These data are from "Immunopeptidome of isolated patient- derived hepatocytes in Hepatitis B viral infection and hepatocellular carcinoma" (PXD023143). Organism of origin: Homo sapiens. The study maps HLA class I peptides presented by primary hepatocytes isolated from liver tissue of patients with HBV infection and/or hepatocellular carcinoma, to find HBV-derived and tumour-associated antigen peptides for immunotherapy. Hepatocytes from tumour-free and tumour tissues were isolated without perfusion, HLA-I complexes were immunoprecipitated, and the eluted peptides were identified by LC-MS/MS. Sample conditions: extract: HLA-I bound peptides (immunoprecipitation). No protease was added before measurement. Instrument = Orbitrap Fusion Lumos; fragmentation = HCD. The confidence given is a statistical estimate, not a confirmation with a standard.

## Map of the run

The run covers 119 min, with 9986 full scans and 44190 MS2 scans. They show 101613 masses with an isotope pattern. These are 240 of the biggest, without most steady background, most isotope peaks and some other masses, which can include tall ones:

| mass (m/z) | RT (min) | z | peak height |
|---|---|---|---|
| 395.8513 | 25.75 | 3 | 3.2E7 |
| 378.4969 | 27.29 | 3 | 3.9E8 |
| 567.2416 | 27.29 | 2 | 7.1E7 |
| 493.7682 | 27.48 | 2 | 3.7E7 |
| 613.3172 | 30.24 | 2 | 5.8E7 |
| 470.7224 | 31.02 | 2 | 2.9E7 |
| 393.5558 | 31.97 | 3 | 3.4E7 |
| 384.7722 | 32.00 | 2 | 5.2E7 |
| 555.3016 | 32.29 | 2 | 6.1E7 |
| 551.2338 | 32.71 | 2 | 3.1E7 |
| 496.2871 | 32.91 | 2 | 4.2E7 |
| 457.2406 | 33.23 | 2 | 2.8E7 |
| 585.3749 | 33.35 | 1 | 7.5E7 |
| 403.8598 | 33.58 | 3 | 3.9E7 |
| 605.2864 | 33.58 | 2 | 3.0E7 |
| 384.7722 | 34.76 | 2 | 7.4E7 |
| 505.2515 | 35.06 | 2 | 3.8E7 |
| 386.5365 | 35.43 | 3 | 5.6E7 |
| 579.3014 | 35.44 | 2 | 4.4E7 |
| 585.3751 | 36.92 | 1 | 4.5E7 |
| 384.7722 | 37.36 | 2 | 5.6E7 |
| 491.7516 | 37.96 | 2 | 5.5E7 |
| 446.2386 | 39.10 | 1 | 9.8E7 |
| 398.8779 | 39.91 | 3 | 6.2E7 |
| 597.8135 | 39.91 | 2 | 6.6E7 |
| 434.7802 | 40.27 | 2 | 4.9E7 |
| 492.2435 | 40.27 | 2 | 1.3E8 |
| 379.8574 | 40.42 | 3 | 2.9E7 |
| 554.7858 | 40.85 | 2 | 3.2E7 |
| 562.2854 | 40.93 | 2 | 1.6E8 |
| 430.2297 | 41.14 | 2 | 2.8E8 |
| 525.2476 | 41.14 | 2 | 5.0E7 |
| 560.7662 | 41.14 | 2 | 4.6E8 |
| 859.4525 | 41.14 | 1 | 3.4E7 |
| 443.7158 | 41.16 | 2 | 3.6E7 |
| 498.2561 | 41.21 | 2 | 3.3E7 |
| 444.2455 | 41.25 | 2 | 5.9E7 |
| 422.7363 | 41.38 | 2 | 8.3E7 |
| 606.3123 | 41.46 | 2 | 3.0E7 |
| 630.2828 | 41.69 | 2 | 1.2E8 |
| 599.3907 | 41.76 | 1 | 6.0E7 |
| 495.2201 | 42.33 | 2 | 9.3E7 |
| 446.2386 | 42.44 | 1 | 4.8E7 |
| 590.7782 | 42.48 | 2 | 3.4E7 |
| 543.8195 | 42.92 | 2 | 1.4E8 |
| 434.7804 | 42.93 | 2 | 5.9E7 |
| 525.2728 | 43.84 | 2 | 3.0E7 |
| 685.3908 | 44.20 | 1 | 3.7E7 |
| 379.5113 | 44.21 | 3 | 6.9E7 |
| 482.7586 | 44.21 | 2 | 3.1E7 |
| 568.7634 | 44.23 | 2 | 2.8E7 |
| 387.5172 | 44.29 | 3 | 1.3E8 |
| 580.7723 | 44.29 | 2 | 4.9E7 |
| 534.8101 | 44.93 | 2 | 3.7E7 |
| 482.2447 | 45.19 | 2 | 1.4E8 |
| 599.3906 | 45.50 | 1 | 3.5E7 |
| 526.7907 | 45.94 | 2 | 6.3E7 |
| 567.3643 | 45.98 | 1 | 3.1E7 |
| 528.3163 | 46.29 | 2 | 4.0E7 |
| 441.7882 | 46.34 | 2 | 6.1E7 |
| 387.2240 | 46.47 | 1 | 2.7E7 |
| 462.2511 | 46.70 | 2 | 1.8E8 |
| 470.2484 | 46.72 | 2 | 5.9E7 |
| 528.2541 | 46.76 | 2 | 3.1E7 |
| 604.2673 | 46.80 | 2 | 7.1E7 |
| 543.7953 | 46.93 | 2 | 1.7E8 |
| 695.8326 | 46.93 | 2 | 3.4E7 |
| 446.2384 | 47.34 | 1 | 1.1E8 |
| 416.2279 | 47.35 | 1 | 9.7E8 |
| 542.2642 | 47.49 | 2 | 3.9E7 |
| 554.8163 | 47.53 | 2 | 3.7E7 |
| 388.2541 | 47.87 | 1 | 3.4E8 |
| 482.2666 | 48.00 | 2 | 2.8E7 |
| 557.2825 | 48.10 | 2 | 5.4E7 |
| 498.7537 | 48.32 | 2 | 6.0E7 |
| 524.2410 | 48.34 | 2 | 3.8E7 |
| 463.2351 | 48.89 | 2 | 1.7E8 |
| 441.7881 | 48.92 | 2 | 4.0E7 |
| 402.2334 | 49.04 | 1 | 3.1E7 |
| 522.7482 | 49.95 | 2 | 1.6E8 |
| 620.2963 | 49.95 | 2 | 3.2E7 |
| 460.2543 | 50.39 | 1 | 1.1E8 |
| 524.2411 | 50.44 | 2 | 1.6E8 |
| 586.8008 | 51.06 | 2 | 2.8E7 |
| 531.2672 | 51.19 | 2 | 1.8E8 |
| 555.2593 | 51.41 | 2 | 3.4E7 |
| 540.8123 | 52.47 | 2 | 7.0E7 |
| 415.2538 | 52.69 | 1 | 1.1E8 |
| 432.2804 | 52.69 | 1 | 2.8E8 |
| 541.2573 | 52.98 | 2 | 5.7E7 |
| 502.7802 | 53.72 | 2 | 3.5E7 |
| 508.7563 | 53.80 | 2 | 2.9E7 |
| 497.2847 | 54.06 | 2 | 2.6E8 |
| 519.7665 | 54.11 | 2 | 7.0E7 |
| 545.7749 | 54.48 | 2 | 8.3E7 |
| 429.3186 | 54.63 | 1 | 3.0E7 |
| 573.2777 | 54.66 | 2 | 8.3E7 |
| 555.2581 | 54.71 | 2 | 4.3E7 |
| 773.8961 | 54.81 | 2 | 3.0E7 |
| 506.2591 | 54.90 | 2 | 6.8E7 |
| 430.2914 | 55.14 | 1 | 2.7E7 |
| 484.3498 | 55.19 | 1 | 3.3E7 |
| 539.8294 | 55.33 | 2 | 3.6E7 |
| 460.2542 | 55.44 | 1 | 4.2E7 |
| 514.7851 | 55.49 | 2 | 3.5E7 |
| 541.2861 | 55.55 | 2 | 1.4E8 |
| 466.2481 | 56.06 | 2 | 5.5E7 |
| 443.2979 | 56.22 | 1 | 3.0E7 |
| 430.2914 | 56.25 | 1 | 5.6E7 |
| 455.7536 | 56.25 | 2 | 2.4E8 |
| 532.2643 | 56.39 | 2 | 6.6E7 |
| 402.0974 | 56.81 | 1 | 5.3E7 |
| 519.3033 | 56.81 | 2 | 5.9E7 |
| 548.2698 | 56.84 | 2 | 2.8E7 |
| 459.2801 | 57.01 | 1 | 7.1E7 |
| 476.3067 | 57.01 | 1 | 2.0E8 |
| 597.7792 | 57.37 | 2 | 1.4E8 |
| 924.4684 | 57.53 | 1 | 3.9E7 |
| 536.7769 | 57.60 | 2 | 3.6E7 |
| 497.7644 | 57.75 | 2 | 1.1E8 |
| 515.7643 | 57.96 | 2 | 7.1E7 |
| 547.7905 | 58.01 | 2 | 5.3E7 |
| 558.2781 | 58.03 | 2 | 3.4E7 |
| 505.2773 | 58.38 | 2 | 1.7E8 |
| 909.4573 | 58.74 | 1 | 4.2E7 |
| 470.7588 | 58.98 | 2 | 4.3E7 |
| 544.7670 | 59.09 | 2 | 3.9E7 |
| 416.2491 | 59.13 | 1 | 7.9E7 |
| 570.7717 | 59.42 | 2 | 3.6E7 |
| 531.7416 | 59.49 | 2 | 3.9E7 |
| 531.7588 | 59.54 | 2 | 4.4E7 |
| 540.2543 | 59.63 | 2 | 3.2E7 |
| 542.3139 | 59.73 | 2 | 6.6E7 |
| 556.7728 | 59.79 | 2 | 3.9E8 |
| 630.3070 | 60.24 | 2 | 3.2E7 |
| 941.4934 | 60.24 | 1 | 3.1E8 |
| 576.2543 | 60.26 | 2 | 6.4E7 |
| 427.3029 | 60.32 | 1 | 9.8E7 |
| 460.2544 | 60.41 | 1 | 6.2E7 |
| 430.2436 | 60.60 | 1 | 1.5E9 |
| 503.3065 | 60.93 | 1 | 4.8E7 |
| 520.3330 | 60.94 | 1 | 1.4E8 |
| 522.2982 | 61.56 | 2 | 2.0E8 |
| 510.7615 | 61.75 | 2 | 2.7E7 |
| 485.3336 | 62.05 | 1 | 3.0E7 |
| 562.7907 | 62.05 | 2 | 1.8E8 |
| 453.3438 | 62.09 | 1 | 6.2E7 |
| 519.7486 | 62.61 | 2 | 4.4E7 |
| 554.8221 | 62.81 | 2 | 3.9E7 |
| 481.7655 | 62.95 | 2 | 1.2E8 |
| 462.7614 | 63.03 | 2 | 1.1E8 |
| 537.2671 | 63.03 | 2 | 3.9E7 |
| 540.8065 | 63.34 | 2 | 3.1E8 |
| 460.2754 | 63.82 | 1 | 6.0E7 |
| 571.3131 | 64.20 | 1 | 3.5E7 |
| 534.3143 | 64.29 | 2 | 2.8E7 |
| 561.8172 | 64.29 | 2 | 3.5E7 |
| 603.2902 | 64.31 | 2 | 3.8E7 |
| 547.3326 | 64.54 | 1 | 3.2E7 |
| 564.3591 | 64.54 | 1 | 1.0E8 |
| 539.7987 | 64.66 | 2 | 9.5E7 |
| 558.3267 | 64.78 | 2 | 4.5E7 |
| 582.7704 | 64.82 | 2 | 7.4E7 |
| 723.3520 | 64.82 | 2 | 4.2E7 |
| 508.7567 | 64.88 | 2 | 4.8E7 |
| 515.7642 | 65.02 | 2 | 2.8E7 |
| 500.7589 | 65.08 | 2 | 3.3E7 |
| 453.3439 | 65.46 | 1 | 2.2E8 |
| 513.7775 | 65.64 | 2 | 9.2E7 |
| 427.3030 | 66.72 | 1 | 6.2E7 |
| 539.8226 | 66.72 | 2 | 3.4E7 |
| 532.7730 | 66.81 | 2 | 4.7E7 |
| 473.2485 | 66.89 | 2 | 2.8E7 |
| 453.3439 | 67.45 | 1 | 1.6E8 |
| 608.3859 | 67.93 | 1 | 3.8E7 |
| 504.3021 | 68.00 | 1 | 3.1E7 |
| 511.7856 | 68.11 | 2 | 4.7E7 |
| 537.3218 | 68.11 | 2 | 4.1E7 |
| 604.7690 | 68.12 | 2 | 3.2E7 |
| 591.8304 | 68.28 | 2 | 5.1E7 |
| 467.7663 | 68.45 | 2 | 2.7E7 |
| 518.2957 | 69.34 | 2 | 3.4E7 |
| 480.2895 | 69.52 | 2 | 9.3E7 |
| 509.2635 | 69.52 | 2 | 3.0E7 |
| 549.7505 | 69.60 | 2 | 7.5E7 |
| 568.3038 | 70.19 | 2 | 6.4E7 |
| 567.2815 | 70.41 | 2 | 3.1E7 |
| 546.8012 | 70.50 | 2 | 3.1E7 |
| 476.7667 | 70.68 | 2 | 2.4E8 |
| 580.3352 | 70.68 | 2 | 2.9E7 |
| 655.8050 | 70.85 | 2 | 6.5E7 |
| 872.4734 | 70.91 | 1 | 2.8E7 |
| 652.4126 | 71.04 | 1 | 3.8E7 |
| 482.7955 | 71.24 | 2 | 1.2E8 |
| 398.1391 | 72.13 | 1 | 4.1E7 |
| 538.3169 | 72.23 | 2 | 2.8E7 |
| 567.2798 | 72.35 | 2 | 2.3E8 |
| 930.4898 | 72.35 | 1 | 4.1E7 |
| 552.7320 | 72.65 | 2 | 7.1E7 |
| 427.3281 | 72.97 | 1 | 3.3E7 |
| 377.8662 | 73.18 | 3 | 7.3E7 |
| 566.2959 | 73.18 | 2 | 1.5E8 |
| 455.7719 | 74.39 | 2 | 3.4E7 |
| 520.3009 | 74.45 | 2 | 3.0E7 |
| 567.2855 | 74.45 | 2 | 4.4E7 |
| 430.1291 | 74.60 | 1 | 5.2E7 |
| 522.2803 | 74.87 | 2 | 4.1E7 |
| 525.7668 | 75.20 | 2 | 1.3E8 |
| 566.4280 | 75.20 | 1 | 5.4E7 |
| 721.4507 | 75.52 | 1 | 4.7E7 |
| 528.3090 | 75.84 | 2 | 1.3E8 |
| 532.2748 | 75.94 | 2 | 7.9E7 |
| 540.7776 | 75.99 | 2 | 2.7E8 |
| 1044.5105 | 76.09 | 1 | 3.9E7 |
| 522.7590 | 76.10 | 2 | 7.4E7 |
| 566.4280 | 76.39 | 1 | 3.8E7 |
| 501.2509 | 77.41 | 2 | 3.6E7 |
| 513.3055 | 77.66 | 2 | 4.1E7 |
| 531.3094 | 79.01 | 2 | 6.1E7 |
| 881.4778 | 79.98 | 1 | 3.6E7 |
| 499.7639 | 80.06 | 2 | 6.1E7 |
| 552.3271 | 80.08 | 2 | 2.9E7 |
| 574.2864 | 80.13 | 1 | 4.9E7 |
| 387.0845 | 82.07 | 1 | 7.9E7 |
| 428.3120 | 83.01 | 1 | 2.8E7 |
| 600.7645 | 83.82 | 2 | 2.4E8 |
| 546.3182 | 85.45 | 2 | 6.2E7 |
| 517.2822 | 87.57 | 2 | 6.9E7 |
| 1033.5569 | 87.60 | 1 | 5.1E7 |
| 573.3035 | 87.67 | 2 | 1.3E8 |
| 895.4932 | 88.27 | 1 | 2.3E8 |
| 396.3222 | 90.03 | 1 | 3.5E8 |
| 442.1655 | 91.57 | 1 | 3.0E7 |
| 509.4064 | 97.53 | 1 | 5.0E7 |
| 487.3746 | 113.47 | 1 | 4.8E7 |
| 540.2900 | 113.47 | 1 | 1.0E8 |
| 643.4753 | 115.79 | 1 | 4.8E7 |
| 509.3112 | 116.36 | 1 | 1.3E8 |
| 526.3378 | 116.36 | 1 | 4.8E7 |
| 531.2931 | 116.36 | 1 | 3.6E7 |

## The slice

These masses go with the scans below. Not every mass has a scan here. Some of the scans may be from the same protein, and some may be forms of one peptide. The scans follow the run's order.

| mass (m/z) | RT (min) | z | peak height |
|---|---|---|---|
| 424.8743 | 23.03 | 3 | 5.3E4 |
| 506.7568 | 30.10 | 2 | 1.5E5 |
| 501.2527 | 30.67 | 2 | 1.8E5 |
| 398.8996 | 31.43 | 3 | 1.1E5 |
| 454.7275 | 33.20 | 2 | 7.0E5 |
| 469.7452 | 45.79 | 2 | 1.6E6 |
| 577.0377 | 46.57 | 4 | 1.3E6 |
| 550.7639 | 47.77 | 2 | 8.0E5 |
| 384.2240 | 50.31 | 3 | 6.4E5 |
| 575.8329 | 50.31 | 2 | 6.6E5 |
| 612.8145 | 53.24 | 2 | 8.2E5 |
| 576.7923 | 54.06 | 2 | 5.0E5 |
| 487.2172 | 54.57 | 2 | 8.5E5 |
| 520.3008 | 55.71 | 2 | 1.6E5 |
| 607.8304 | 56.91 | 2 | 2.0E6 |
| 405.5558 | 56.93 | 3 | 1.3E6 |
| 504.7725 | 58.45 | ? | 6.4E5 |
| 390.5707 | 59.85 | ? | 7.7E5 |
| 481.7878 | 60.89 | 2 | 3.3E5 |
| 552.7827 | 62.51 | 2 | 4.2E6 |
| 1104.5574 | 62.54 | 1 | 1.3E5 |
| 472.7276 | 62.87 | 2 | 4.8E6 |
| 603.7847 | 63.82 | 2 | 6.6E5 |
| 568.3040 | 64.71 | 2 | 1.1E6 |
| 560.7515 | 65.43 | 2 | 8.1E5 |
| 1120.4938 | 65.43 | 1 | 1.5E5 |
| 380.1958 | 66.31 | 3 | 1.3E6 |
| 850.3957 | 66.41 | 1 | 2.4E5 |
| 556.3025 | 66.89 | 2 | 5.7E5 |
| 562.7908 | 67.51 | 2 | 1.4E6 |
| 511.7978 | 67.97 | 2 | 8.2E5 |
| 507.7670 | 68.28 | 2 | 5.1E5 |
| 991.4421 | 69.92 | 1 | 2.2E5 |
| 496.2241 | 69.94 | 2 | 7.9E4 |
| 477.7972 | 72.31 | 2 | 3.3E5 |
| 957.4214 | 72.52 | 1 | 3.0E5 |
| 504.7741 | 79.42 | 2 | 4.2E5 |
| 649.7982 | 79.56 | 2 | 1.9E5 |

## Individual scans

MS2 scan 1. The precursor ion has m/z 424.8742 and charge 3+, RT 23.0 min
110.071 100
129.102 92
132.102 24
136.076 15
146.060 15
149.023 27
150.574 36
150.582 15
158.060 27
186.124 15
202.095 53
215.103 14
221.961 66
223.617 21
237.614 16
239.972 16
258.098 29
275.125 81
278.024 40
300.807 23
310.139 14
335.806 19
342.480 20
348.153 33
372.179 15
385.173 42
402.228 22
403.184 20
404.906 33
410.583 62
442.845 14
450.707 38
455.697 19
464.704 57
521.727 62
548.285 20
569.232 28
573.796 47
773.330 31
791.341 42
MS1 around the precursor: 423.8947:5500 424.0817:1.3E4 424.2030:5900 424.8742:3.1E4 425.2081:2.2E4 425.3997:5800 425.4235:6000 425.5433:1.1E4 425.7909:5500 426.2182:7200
Marked peaks: y1 = 132.102; b2 = 275.125; b3 = 403.184; b3++ = 202.095; b4++ = 237.614; b7 = 791.341; b8++ = 464.704; b9++ = 521.727; b3-H2O = 385.173; b7-H2O = 773.330; b8-H2O++ = 455.697; immonium H = 110.071
Top candidate: HHQASETHNVI
Estimated probability: 0.99
Other possibilities: none close
Source protein: Zinc transporter ZIP9 (SLC39A9, Q9NUM3)

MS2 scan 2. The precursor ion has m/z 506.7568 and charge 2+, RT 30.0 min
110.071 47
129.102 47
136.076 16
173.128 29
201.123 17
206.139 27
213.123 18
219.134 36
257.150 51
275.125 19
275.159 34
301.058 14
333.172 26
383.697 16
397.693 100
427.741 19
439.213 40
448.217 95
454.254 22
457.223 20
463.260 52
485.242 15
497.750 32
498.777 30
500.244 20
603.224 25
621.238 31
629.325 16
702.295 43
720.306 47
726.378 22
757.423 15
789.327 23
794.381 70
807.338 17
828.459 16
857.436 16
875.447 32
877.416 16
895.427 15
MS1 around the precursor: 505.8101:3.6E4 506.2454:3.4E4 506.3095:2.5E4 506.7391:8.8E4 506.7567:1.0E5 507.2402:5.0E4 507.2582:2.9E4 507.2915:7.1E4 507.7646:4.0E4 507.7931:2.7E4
Marked peaks: y2 = 219.134; y7 = 875.447; b5++ = 333.172; b6 = 794.381; b6++ = 397.693; b7 = 895.427; b7++ = 448.217; y2-H2O = 201.123; y7-H2O = 857.436; b7-H2O = 877.416; b7-H2O++ = 439.213; prec-H2O++ = 497.750; immonium H = 110.071
Top candidate: HERELETV
Estimated probability: 0.65
Other possibilities: none close
Source protein: Centrosomal protein of 164 kDa (CEP164, Q9UPV0), if the peptide is right

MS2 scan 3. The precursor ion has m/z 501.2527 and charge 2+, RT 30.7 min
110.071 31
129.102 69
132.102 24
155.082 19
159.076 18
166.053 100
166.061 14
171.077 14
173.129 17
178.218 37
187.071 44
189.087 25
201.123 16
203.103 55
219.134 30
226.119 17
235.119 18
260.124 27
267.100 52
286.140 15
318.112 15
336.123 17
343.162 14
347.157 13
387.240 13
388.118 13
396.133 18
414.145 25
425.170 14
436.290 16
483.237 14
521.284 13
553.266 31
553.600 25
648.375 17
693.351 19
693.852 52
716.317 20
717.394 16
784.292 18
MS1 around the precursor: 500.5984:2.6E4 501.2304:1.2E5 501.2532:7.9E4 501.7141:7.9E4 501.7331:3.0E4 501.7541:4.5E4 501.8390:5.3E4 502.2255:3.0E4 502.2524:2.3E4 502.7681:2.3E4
Marked peaks: y1 = 166.053; y2 = 267.100; y4 = 425.170; b6 = 648.375; y2-CH4SO = 203.103; y3-H2O = 336.123; b3-H2O = 387.240; b7-H2O = 717.394; int. TAS = 260.124
Top candidate: KYLATASTM[Oxidation]
Estimated probability: 0.99
Other possibilities: none close
Source protein: Myelin basic protein (MBP, P02686)

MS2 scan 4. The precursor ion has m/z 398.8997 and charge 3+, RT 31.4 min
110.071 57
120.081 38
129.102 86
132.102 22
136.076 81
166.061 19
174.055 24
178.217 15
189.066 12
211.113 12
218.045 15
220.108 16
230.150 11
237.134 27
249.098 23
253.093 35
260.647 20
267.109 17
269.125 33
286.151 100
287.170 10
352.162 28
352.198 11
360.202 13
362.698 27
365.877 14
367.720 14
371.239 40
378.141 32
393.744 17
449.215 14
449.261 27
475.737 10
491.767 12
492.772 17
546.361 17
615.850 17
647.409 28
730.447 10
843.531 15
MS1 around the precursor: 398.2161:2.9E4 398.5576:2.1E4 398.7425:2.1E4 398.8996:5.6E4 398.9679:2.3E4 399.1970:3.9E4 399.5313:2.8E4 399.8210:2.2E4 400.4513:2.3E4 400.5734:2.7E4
Marked peaks: y1 = 132.102; y5 = 546.361; y6 = 647.409; y8 = 843.531; y10+++ = 365.877; b2 = 237.134; b3 = 352.162; b4 = 449.215; int. TGK = 287.170; immonium H = 110.071
Top candidate: VHDPVTGKTKL
Estimated probability: 0.99
Other possibilities: none close
Source protein: Bifunctional methylenetetrahydrofolate dehydrogenase/cyclohydrolase 2, mitochondrial (MTHFD2L, Q9H903)

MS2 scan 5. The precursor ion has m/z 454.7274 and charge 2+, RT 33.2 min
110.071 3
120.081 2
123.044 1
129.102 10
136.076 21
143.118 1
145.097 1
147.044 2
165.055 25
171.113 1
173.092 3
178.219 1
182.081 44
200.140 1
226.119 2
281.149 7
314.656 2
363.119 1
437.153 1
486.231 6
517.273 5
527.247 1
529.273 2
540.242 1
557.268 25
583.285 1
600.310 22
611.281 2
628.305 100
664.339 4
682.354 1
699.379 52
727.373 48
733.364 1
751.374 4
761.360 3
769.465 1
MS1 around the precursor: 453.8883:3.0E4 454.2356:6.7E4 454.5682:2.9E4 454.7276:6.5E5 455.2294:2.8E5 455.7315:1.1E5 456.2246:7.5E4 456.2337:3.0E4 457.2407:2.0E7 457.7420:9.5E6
Marked peaks: y1 = 182.081; y2 = 281.149; b4 = 486.231; b5 = 557.268; b6 = 628.305; b6++ = 314.656; b7 = 727.373; b5-NH3 = 540.242; b6-NH3 = 611.281; a5 = 529.273; a6 = 600.310; a7 = 699.379; int. AV-CO = 143.118; int. AV = 171.113; immonium Y = 136.076
Top candidate: REAEAAVY
Estimated probability: 0.99
Other possibilities: none close
Source protein: Pyruvate kinase PKLR (PKLR, P30613)

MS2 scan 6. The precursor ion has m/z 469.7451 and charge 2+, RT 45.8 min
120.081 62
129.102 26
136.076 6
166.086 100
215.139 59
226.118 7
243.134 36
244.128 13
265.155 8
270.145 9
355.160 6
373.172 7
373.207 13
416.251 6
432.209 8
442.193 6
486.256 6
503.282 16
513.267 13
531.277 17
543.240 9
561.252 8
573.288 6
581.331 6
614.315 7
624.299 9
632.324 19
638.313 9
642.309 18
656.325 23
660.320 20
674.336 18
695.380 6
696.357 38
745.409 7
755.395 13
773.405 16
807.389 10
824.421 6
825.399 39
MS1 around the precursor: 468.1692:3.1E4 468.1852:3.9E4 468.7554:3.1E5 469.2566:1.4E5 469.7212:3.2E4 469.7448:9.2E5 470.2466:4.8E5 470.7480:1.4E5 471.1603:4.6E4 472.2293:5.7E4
Marked peaks: y1 = 166.086; y2 = 265.155; y5 = 581.331; y6 = 696.357; y7 = 825.399; b2 = 243.134; b4 = 486.256; b5 = 573.288; b6 = 674.336; b7 = 773.405; y7-H2O = 807.389; b6-H2O = 656.325; b7-H2O = 755.395; a2 = 215.139; a7 = 745.409; int. DK = 244.128; int. EDK-H2O = 355.160; int. EDK = 373.172; int. KSTV = 416.251; int. DKST = 432.209; immonium F = 120.081
Top candidate: IEDKSTVF
Estimated probability: 0.99
Other possibilities: none close
Source protein: Lanosterol synthase (LSS, P48449)

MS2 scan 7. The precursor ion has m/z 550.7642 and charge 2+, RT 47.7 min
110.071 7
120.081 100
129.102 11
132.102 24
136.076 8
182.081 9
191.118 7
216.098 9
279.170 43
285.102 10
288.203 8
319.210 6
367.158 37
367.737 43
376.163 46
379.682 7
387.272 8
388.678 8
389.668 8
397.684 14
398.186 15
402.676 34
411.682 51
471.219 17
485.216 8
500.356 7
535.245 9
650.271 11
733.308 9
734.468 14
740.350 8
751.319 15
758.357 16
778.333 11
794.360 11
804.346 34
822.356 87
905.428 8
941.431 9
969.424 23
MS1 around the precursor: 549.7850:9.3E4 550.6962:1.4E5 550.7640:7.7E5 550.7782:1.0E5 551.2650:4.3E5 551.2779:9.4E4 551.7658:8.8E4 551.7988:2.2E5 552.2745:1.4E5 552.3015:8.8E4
Marked peaks: y1 = 132.102; y2 = 279.170; b2 = 285.102; b3 = 398.186; b4 = 535.245; b5 = 650.271; b6 = 751.319; b6++ = 376.163; b7 = 822.356; b7++ = 411.682; b8 = 969.424; b8++ = 485.216; b6-H2O = 733.308; b6-H2O++ = 367.158; b7-CH4SO = 758.357; b7-H2O = 804.346; b7-H2O++ = 402.676; b8-CH4SO = 905.428; a7 = 794.360; a8 = 941.431; immonium H = 110.071; immonium F = 120.081
Top candidate: M[Oxidation]HLHDTAFI
Estimated probability: 0.99
Other possibilities: none close
Source protein: Choline/ethanolaminephosphotransferase 1 (CEPT1, Q9Y6K0)

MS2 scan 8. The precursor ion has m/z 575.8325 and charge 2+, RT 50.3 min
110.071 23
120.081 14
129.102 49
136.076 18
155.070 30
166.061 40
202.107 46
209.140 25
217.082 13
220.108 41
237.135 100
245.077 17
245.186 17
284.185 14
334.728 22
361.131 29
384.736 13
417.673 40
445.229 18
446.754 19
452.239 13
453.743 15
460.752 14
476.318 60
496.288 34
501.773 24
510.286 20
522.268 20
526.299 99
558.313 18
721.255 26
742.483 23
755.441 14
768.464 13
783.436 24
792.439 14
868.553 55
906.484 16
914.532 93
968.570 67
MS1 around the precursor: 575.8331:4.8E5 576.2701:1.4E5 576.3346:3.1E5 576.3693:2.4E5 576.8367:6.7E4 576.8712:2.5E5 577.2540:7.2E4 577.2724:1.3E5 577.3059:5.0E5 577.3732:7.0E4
Marked peaks: y2 = 245.186; y7 = 742.483; y9 = 914.532; y10++ = 526.299; b2 = 237.135; b5 = 522.268; b8 = 792.439; b9 = 906.484; b9++ = 453.743; b10++ = 510.286; b9-NH3++ = 445.229; b10-NH3++ = 501.773; a2 = 209.140; immonium H = 110.071
Top candidate: VHGDIKAANLL
Estimated probability: 0.99
Other possibilities: none close
Source protein: Serine/threonine-protein kinase VRK2 (VRK2, Q86Y07)

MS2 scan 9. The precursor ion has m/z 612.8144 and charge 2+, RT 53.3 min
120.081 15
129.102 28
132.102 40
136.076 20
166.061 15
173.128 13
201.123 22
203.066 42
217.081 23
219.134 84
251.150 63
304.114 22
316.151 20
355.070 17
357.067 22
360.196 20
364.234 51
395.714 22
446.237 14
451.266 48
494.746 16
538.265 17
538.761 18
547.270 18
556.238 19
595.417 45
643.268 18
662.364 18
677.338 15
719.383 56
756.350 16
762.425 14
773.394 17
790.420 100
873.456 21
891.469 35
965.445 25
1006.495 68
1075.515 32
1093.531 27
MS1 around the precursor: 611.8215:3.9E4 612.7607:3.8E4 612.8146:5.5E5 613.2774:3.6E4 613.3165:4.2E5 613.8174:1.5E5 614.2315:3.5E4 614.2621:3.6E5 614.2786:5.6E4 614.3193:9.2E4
Marked peaks: y1 = 132.102; y2 = 219.134; b2 = 251.150; b3 = 364.234; b4 = 451.266; b6 = 662.364; b7 = 719.383; b7++ = 360.196; b8 = 790.420; b8++ = 395.714; b9 = 891.469; b9++ = 446.237; b10 = 1006.495; b11 = 1093.531; b11++ = 547.270; y2-H2O = 201.123; y3-H2O = 316.151; y8-H2O = 756.350; b8-NH3 = 773.394; b9-H2O = 873.456; b10-H2O++ = 494.746; b11-H2O = 1075.515; b11-H2O++ = 538.265; a8 = 762.425; int. DS = 203.066; int. TD = 217.081; int. TDS = 304.114; int. PNGATD = 556.238; b11-H2O++ 13C = 538.761
Top candidate: IHISPNGATDSL
Estimated probability: 0.99
Other possibilities: none close
Source protein: Receptor-type tyrosine-protein phosphatase beta (PTPRB, P23467)

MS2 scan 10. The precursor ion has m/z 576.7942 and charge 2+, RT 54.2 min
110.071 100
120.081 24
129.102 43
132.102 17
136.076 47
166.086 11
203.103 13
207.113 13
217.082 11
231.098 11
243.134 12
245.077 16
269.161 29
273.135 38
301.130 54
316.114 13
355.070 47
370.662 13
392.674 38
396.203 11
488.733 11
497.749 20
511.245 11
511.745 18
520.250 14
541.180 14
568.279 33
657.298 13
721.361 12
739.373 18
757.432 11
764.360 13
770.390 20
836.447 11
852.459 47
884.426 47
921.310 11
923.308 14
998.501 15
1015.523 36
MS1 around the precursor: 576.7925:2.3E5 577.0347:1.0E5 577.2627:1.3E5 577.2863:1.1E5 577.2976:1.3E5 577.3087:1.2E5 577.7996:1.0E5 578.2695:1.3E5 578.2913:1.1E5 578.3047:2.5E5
Marked peaks: y1 = 132.102; y2 = 269.161; y6 = 739.373; y7 = 852.459; y8 = 1015.523; b2 = 301.130; b5 = 657.298; b6 = 770.390; b7 = 884.426; b8++ = 511.245; y6-H2O = 721.361; y8-NH3 = 998.501; b3-H2O = 396.203; a2 = 273.135; prec-NH3++ = 568.279; immonium H = 110.071; immonium Y = 136.076
Top candidate: HYLDQLNHI
Estimated probability: 0.99
Other possibilities: none close
Source protein: Mitogen-activated protein kinase 1 (MAPK1, P28482) (or a close relative)

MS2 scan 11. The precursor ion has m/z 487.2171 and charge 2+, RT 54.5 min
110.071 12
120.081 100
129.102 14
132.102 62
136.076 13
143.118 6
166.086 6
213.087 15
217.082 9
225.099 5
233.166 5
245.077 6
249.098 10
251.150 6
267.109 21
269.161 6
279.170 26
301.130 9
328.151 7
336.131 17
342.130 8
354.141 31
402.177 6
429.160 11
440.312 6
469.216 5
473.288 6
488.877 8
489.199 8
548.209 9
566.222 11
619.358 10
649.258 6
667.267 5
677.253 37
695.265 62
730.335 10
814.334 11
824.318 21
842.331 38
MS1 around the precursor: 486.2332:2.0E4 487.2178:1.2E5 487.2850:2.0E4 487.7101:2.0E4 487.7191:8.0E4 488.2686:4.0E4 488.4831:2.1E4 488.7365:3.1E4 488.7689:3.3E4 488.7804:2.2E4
Marked peaks: y1 = 132.102; y2 = 279.170; b2 = 267.109; b3 = 354.141; b5 = 566.222; b6 = 695.265; b7 = 842.331; b2-H2O = 249.098; b3-H2O = 336.131; b5-H2O = 548.209; b6-H2O = 677.253; b7-H2O = 824.318; a6 = 667.267; a7 = 814.334; int. PD = 213.087; int. DE-CO = 217.082; int. HS = 225.099; int. DE = 245.077; int. PDE = 342.130; int. SPDE = 429.160; int. PDEF = 489.199; immonium H = 110.071; immonium F = 120.081
Top candidate: EHSPDEFI
Estimated probability: 0.99
Other possibilities: none close
Source protein: N-myc-interactor (NMI, Q13287)

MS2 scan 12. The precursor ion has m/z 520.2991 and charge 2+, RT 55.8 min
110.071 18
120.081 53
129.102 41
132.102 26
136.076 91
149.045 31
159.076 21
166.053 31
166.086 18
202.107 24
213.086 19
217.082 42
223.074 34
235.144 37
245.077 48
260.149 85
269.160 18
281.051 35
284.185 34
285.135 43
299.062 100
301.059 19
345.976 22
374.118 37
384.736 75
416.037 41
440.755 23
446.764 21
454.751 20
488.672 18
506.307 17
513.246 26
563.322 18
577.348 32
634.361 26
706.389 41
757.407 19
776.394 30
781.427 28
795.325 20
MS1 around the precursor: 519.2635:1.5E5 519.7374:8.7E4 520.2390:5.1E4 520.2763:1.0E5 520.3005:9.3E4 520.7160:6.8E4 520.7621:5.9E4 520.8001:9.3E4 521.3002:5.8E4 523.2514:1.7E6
Marked peaks: y1 = 132.102; y8++ = 446.764; b2 = 285.135; b4 = 513.246; b8++ = 454.751; immonium H = 110.071; immonium F = 120.081
Top candidate: FHDLPKAVL
Estimated probability: 0.90
Other possibilities: none close
Source protein: Solute carrier family 26 member 6 (SLC26A6, Q9BXS9)

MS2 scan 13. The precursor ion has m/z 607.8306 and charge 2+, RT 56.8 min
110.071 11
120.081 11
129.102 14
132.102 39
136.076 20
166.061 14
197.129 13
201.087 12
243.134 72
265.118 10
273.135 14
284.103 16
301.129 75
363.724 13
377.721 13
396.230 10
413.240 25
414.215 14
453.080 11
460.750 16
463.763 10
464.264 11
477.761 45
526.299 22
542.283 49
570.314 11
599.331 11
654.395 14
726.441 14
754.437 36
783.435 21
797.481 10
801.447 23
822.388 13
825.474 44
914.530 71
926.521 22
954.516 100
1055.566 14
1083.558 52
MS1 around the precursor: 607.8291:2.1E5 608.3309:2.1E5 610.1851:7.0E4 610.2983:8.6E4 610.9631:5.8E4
Marked peaks: y1 = 132.102; y7 = 801.447; y8 = 914.530; y9++ = 526.299; b2 = 301.129; b3 = 414.215; b4 = 570.314; b6 = 754.437; b6++ = 377.721; b7 = 825.474; b7++ = 413.240; b8 = 954.516; b8++ = 477.761; b9 = 1083.558; b9++ = 542.283; y2-H2O = 243.134; y7-H2O = 783.435; a2 = 273.135; a6 = 726.441; a7 = 797.481; a8 = 926.521; a9 = 1055.566; int. AE = 201.087; immonium H = 110.071; immonium Y = 136.076
Top candidate: YHIRAIAEEL
Estimated probability: 0.99
Other possibilities: none close
Source protein: Betaine--homocysteine S-methyltransferase 1 (BHMT, Q93088) (or a close relative)

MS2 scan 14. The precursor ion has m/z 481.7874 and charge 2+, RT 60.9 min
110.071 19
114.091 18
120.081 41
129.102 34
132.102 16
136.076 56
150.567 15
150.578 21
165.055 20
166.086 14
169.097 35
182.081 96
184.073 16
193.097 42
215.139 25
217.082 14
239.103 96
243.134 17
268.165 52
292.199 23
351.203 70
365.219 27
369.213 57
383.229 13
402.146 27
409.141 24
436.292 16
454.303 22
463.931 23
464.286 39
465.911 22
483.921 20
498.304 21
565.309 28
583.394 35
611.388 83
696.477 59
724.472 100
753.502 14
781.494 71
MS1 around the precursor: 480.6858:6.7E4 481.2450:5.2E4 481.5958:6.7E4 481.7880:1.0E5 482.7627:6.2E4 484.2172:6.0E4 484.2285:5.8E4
Marked peaks: y1 = 182.081; y2 = 239.103; b2 = 243.134; b4 = 498.304; b5 = 611.388; b6 = 724.472; b7 = 781.494; a2 = 215.139; a5 = 583.394; a6 = 696.477; a7 = 753.502; immonium Y = 136.076
Top candidate: LERVIIGY
Estimated probability: 0.95
Other possibilities: none close
Source protein: TELO2-interacting protein 2 (TTI2, Q6NXR4)

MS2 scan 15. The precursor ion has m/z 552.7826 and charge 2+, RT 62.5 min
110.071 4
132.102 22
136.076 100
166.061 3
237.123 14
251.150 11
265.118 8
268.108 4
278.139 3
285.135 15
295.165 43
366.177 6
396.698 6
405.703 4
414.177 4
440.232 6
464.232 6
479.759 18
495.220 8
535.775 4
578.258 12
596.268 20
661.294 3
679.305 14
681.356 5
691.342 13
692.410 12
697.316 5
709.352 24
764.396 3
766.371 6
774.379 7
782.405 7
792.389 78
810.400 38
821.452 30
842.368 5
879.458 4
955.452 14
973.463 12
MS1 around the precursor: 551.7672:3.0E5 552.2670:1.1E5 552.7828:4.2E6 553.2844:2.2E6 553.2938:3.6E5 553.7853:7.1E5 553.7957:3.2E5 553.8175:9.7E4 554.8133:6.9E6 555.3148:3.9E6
Marked peaks: y1 = 132.102; y2 = 295.165; b2 = 251.150; b3 = 366.177; b4 = 495.220; b5 = 596.268; b6 = 709.352; b7 = 810.400; b7++ = 405.703; b8 = 973.463; b5-H2O = 578.258; b6-H2O = 691.342; b7-H2O = 792.389; b7-H2O++ = 396.698; b8-H2O = 955.452; a6 = 681.356; a7 = 782.405; int. TY-CO = 237.123; int. TY = 265.118; immonium H = 110.071; immonium Y = 136.076
Top candidate: LHDETLTYL
Estimated probability: 0.99
Other possibilities: none close
Source protein: Upstream-binding protein 1 (UBP1, Q9NZI7) (or a close relative)

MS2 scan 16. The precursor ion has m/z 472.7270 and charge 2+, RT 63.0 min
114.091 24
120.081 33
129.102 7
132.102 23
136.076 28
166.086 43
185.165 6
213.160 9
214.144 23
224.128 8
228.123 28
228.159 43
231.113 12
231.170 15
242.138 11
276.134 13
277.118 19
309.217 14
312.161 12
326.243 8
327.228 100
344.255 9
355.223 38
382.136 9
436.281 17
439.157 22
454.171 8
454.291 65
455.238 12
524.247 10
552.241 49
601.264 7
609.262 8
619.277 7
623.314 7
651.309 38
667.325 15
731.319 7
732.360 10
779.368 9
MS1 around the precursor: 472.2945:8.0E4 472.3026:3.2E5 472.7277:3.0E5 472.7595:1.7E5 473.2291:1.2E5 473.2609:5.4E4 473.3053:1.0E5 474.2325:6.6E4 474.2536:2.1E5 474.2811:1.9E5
Marked peaks: y1 = 166.086; b3 = 382.136; b4 = 439.157; b5 = 552.241; b6 = 651.309; b7 = 779.368; y2-H2O = 276.134; y2-NH3 = 277.118; a5 = 524.247; a6 = 623.314; immonium F = 120.081
Top candidate: DEHGLVQF
Estimated probability: 0.99
Other possibilities: none close
Source protein: Alpha-2-macroglobulin (A2M, P01023)

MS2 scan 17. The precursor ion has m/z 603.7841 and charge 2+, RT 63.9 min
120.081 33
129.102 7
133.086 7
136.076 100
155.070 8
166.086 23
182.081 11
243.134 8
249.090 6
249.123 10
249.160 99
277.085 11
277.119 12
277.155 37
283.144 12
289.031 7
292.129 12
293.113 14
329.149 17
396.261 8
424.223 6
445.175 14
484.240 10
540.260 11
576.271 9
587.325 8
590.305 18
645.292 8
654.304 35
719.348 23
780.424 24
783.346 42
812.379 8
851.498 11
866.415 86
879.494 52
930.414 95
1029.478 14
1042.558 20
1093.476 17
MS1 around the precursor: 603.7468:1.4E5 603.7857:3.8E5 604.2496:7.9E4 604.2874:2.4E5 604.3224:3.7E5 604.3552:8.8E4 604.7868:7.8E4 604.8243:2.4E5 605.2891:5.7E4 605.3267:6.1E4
Marked peaks: y1 = 166.086; y4 = 540.260; y5 = 654.304; y6 = 783.346; y7 = 930.414; y8 = 1093.476; b2 = 277.155; b3 = 424.223; y5-CH4SO = 590.305; y6-CH4SO = 719.348; y7-CH4SO = 866.415; y8-CH4SO = 1029.478; a2 = 249.160; int. FE-CO = 249.123; int. FE = 277.119; immonium F = 120.081; immonium Y = 136.076
Top candidate: LYFENAM[Oxidation]RF
Estimated probability: 0.99
Other possibilities: none close
Source protein: Endothelin-converting enzyme 1 (ECE1, P42892)

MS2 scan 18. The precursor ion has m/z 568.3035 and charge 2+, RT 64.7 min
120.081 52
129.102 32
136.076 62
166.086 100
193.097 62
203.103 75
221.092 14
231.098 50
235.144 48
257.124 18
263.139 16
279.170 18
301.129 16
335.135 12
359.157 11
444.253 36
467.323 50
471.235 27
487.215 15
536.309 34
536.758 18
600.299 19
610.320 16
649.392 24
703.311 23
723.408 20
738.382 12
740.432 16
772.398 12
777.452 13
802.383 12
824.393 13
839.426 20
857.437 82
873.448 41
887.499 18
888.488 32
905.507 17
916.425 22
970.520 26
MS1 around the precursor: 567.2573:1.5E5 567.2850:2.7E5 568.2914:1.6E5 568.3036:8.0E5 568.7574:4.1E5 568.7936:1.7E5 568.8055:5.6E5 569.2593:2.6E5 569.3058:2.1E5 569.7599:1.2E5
Marked peaks: y1 = 166.086; y2 = 279.170; y4 = 536.309; y5 = 649.392; y6 = 777.452; y7 = 905.507; b2 = 231.098; b3 = 359.157; b4 = 487.215; b5 = 600.299; b7 = 857.437; b8 = 970.520; y7-H2O = 887.499; y7-NH3 = 888.488; y7-H2O++ = 444.253; b7-H2O = 839.426; a2 = 203.103; int. QQ = 257.124; immonium F = 120.081
Top candidate: TEQQLKELF
Estimated probability: 0.99
Other possibilities: none close
Source protein: Betaine--homocysteine S-methyltransferase 1 (BHMT, Q93088)
Likely also present: GYNVKFDM[Oxidation]F, 2+, precursor 568.76. Ions: b2 = 221.092; b3 = 335.135; y5 = 703.311; y6 = 802.383; b7 = 824.393; y7 = 916.425

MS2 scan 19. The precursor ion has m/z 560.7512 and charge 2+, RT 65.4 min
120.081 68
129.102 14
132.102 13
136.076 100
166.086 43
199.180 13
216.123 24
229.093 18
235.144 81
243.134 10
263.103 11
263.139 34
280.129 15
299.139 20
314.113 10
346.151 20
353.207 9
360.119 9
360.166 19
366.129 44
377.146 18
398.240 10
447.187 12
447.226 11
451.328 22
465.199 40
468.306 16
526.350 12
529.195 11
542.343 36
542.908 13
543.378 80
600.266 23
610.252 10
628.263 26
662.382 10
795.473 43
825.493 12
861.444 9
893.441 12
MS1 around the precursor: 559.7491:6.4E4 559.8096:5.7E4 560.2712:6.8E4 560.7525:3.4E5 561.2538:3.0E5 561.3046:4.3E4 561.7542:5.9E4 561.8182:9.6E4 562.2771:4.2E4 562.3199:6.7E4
Marked peaks: y1 = 166.086; y2 = 280.129; b2 = 263.139; b4 = 465.199; b5 = 628.263; y2-NH3 = 263.103; y3-NH3 = 377.146; b4-H2O = 447.187; b5-H2O = 610.252; a2 = 235.144; a5 = 600.266; int. NN = 229.093; int. YSD = 366.129; int. YSDY = 529.195; immonium F = 120.081; immonium Y = 136.076
Top candidate: VYSDYVNNF
Estimated probability: 0.99
Other possibilities: none close
Source protein: Rho guanine nucleotide exchange factor 10-like protein (ARHGEF10L, Q9HCE6)

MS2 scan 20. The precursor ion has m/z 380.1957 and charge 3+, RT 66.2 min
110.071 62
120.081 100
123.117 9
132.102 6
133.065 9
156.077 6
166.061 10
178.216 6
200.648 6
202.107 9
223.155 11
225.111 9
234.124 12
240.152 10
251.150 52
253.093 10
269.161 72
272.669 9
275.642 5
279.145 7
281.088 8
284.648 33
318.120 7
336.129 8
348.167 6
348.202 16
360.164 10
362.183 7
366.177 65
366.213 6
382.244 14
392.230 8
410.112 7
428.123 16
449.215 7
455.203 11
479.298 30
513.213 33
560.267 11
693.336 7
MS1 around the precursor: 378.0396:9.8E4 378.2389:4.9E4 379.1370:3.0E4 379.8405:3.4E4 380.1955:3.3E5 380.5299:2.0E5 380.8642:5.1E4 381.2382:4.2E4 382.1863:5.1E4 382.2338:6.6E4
Marked peaks: y1 = 132.102; y2 = 269.161; y3 = 382.244; y4 = 479.298; y4++ = 240.152; b2 = 251.150; b3 = 366.177; b4 = 513.213; b3-H2O = 348.167; b4-CH4SO = 449.215; b6-CH4SO = 693.336; a2 = 223.155; int. HD = 253.093; int. PLH = 348.202; immonium H = 110.071; immonium F = 120.081
Top candidate: IHDM[Oxidation]FPLHL
Estimated probability: 0.99
Other possibilities: none close
Source protein: Serine/threonine-protein phosphatase 6 regulatory ankyrin repeat subunit C (ANKRD52, Q8NB46)

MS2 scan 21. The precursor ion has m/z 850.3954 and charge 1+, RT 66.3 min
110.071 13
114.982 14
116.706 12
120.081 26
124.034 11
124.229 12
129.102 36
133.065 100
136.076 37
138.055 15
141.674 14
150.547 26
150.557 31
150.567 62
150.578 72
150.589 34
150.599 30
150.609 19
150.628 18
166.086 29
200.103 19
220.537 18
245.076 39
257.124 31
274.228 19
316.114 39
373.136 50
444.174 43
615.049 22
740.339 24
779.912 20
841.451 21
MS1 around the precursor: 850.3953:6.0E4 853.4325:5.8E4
Marked peaks: y1 = 166.086; b2 = 245.076; b3 = 316.114; b4 = 373.136; b5 = 444.174; int. AGA = 200.103; int. GAQ = 257.124; immonium F = 120.081
Top candidate: DEAGAQLF
Estimated probability: 0.98
Other possibilities: none close
Source protein: Angiotensin-converting enzyme (ACE, P12821)

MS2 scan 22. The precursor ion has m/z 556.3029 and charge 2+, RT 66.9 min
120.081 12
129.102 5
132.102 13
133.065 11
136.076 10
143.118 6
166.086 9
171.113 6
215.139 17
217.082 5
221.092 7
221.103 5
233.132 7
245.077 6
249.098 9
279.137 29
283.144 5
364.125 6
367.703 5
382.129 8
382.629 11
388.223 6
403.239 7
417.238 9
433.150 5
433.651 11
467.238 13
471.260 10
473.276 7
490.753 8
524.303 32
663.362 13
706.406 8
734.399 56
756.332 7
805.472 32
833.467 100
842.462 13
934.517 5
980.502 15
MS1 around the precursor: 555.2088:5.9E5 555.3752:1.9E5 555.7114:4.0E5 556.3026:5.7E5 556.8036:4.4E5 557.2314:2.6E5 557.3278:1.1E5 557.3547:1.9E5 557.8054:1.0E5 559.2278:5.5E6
Marked peaks: y1 = 132.102; y2 = 279.137; b3 = 467.238; b5 = 663.362; b6 = 734.399; b6++ = 367.703; b7 = 833.467; b7++ = 417.238; b8 = 980.502; b8++ = 490.753; y2-CH4SO = 215.139; a2 = 283.144; a6 = 706.406; a7 = 805.472; prec-CH4SO++ = 524.303; int. VA-CO = 143.118; int. VA = 171.113; immonium F = 120.081; immonium Y = 136.076
Top candidate: FYRPVAVM[Oxidation]L
Estimated probability: 0.99
Other possibilities: none close
Source protein: Transmembrane protein 47 (TMEM47, Q9BQJ4)

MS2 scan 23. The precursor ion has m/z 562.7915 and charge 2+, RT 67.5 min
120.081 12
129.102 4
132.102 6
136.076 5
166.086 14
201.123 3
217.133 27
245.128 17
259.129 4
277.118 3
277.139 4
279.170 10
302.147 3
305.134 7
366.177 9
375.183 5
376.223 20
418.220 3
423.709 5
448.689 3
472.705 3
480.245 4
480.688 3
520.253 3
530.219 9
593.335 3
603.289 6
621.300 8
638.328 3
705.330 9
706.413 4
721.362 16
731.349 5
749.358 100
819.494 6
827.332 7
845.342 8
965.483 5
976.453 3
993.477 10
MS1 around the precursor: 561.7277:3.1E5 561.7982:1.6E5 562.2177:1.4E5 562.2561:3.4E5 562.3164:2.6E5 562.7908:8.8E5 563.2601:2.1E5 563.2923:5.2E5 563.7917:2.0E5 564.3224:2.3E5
Marked peaks: y1 = 132.102; y2 = 279.170; y3 = 376.223; b4 = 520.253; b5 = 621.300; b6 = 749.358; b6++ = 375.183; b7++ = 423.709; b8 = 993.477; b5-H2O = 603.289; b5-H2O++ = 302.147; b6-H2O = 731.349; b6-H2O++ = 366.177; b8-NH3 = 976.453; a6 = 721.362; a8 = 965.483; int. PF-CO = 217.133; int. PF = 245.128; immonium F = 120.081
Top candidate: TRDFTQPFI
Estimated probability: 0.99
Other possibilities: none close
Source protein: Translation initiation factor eIF2 assembly protein (CDC123, O75794)

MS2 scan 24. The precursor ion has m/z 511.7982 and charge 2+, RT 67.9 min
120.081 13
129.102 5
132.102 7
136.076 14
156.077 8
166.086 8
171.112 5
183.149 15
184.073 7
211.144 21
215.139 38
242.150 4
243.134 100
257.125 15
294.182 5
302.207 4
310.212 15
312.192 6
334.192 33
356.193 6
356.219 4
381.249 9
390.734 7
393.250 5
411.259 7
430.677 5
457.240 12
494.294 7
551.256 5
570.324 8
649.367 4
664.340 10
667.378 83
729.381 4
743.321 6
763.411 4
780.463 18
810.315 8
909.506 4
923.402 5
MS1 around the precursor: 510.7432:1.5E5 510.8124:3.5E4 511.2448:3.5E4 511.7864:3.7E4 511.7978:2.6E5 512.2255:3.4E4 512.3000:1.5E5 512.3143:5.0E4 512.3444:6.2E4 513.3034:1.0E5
Marked peaks: y1 = 156.077; y2 = 257.125; y3 = 356.193; y4 = 457.240; y5 = 570.324; y6 = 667.378; y6++ = 334.192; y7 = 780.463; y7++ = 390.734; y8 = 909.506; b2 = 243.134; b3 = 356.219; y6-H2O = 649.367; a2 = 215.139; int. IP-CO = 183.149; int. IP = 211.144; int. PLT-H2O = 294.182; int. PLT = 312.192; int. PLTV = 411.259
Top candidate: LEIPLTVTH
Estimated probability: 0.99
Other possibilities: none close
Source protein: Alpha-2-macroglobulin (A2M, P01023)

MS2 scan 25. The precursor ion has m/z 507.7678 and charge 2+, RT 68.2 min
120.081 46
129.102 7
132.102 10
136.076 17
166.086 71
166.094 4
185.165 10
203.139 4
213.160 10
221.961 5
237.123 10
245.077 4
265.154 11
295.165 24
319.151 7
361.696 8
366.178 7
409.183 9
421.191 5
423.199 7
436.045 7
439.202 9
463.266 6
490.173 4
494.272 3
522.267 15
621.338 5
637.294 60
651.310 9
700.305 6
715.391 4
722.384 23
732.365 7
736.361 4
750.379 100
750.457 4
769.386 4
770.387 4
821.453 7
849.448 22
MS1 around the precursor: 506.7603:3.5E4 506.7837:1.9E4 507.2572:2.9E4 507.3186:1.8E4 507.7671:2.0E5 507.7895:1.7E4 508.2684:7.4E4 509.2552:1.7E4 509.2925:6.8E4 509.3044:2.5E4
Marked peaks: y1 = 166.086; y2 = 265.154; b3 = 366.178; b4 = 423.199; b5 = 522.267; b6 = 637.294; b6++ = 319.151; b7 = 750.379; b8 = 849.448; b7-H2O = 732.365; a5 = 494.272; a7 = 722.384; a8 = 821.453; int. IV-CO = 185.165; int. IV = 213.160; int. HGVD = 409.183; immonium F = 120.081
Top candidate: VEHGVDIVF
Estimated probability: 0.99
Other possibilities: none close
Source protein: Pyruvate kinase PKLR (PKLR, P30613)

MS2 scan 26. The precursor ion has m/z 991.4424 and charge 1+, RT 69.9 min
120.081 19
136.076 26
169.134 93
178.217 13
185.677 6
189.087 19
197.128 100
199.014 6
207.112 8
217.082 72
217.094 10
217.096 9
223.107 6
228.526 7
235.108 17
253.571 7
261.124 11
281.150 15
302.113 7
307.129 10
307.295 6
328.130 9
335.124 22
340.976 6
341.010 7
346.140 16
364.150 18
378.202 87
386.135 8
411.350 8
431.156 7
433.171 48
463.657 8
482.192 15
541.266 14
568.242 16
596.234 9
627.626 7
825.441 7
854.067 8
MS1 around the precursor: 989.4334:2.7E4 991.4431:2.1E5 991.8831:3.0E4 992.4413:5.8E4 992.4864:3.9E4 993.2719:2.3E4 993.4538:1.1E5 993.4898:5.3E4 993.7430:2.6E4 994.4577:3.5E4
Marked peaks: y2 = 281.150; y3 = 378.202; y4 = 541.266; b2 = 217.082; b3 = 364.150; b4-H2O = 433.171; b5-H2O = 596.234; a2 = 189.087; int. PV-CO = 169.134; int. PV = 197.128; int. FS-CO = 207.112; int. FS-H2O = 217.096; int. FS = 235.108; int. YP = 261.124; immonium F = 120.081; immonium Y = 136.076
Top candidate: SEFSYPVY
Estimated probability: 0.99
Other possibilities: none close
Source protein: RCC1 and BTB domain-containing protein 2 (RCBTB2, O95199)

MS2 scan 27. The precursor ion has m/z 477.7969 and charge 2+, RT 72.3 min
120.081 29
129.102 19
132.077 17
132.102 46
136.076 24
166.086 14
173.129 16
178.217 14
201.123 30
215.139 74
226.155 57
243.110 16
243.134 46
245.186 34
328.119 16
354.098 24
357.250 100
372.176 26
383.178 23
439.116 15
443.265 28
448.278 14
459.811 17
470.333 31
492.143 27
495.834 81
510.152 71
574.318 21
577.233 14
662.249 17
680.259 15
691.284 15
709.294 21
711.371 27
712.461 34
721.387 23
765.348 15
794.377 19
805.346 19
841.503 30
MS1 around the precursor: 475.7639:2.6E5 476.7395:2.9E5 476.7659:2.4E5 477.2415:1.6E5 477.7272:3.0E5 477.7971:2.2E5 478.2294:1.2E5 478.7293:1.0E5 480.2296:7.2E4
Marked peaks: y1 = 132.102; y3 = 357.250; y4 = 470.333; y6 = 712.461; y7 = 841.503; b2 = 243.134; b3 = 372.176; a2 = 215.139
Top candidate: LEEILPKL
Estimated probability: 0.98
Other possibilities: none close
Source protein: Long-chain fatty acid transport protein 5 (SLC27A5, Q9Y2P5)

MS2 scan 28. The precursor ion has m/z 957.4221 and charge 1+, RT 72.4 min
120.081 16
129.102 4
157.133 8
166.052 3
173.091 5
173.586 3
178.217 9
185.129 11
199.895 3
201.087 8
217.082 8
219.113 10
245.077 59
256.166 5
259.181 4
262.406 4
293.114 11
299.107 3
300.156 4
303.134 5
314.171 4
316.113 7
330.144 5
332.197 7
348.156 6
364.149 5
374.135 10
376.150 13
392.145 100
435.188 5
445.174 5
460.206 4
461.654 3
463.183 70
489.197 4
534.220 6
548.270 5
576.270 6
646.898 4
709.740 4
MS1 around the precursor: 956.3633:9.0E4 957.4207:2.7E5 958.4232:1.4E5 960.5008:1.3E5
Marked peaks: b2 = 245.077; b3 = 392.145; b4 = 463.183; b5 = 576.270; y2-H2O = 293.114; y5-H2O = 548.270; b4-H2O = 445.174; a2 = 217.082; a3 = 364.149; a4 = 435.188; int. AI-CO = 157.133; int. AE-CO = 173.091; int. AI = 185.129; int. AE = 201.087; int. FA = 219.113; int. AIA = 256.166; int. IAE = 314.171; int. EFA-H2O = 330.144; int. FAI = 332.197; int. EFA = 348.156; immonium F = 120.081
Top candidate: DEFAIAEY
Estimated probability: 0.99
Other possibilities: none close
Source protein: Alpha-2-macroglobulin (A2M, P01023)

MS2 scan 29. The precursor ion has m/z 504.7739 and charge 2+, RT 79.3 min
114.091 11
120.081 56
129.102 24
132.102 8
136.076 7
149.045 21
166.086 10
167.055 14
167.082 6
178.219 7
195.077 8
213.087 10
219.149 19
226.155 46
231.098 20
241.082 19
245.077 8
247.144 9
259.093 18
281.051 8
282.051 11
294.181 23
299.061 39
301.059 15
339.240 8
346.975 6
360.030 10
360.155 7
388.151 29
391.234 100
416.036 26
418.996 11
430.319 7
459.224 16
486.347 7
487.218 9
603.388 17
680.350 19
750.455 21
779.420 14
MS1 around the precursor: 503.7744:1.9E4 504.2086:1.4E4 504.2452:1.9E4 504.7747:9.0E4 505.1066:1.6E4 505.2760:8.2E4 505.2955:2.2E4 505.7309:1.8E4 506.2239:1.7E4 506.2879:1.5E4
Marked peaks: y1 = 166.086; y2 = 294.181; y3 = 391.234; y5 = 603.388; y6 = 750.455; b2 = 259.093; b2-H2O = 241.082; b3-H2O = 388.151; b4-H2O = 487.218; a2 = 231.098; int. FV-CO = 219.149; int. PK = 226.155; int. FV = 247.144; int. LPK = 339.240; immonium F = 120.081
Top candidate: EEFVLPKF
Estimated probability: 0.99
Other possibilities: none close
Source protein: Alpha-2-macroglobulin (A2M, P01023) (or a close relative)

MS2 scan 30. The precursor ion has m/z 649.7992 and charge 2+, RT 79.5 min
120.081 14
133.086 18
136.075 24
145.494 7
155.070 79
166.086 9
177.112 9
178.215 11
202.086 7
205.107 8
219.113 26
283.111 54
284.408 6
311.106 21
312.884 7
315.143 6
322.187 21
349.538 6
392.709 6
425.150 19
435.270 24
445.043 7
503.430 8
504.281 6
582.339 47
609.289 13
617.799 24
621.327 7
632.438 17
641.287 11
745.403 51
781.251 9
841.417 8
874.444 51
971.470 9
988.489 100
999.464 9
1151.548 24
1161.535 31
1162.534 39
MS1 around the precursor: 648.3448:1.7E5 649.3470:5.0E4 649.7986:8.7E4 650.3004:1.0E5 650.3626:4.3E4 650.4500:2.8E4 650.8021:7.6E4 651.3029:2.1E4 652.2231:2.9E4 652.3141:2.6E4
Marked peaks: none
Top candidate: none found

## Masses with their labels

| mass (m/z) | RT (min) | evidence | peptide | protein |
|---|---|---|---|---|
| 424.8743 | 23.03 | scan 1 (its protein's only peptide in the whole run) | HHQASETHNVI | SLC39A9 (rests on one peptide) |
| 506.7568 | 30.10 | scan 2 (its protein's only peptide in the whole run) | HERELETV (uncertain) | CEP164, if the peptide is right (rests on one peptide) |
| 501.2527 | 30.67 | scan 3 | KYLATASTM[Oxidation] | MBP |
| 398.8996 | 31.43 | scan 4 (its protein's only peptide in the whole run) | VHDPVTGKTKL | MTHFD2L (rests on one peptide) |
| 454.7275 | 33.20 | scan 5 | REAEAAVY | PKLR |
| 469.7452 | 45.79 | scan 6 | IEDKSTVF | LSS |
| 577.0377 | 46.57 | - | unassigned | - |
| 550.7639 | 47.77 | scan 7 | M[Oxidation]HLHDTAFI | CEPT1 |
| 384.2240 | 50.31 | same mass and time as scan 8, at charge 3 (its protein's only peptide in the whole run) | VHGDIKAANLL | VRK2 (rests on one peptide) |
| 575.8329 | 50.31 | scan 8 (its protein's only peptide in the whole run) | VHGDIKAANLL | VRK2 (rests on one peptide) |
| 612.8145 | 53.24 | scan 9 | IHISPNGATDSL | PTPRB |
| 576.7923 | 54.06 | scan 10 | HYLDQLNHI | MAPK1 (or a close relative) |
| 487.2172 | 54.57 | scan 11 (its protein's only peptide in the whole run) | EHSPDEFI | NMI (rests on one peptide) |
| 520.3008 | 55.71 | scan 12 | FHDLPKAVL | SLC26A6 |
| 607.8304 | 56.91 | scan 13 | YHIRAIAEEL | BHMT (or a close relative) |
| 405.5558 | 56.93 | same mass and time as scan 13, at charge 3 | YHIRAIAEEL | BHMT (or a close relative) |
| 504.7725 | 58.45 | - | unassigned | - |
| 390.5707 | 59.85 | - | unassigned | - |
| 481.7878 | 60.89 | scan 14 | LERVIIGY | TTI2 |
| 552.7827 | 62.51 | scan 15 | LHDETLTYL | UBP1 (or a close relative) |
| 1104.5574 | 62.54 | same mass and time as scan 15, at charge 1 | LHDETLTYL | UBP1 (or a close relative) |
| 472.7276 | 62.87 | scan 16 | DEHGLVQF | A2M |
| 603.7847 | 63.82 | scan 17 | LYFENAM[Oxidation]RF | ECE1 |
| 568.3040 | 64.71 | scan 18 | TEQQLKELF | BHMT |
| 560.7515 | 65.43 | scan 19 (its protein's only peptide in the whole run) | VYSDYVNNF | ARHGEF10L (rests on one peptide) |
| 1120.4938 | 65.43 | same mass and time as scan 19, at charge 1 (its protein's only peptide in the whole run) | VYSDYVNNF | ARHGEF10L (rests on one peptide) |
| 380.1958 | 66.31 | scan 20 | IHDM[Oxidation]FPLHL | ANKRD52 |
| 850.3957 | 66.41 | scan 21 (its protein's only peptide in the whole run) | DEAGAQLF | ACE (rests on one peptide) |
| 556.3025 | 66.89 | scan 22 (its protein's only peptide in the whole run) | FYRPVAVM[Oxidation]L | TMEM47 (rests on one peptide) |
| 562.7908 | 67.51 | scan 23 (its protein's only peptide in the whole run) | TRDFTQPFI | CDC123 (rests on one peptide) |
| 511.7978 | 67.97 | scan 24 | LEIPLTVTH | A2M |
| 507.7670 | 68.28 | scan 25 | VEHGVDIVF | PKLR |
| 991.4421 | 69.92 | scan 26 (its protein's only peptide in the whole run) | SEFSYPVY | RCBTB2 (rests on one peptide) |
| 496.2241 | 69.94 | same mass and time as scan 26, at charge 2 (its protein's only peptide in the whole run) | SEFSYPVY | RCBTB2 (rests on one peptide) |
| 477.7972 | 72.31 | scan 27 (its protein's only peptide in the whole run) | LEEILPKL | SLC27A5 (rests on one peptide) |
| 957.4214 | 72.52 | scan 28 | DEFAIAEY | A2M |
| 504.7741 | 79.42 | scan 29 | EEFVLPKF | A2M (or a close relative) |
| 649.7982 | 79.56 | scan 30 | unassigned | - |

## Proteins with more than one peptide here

- Scans 5 and 25: 2 peptides of Pyruvate kinase PKLR (PKLR, P30613). These scans cover residues 276-284 and 426-433 of its 574 residues.
- Scans 13 and 18: 2 peptides of Betaine--homocysteine S-methyltransferase 1 (BHMT, Q93088). These scans cover residues 305-314 and 390-398 of its 406 residues. 1 of the peptides could also come from a close relative.
- Scans 16, 24, 28 and 29: 4 peptides of Alpha-2-macroglobulin (A2M, P01023). These scans cover residues 222-229, 400-407, 1110-1118 and 1456-1463 of its 1474 residues. 1 of the peptides could also come from a close relative.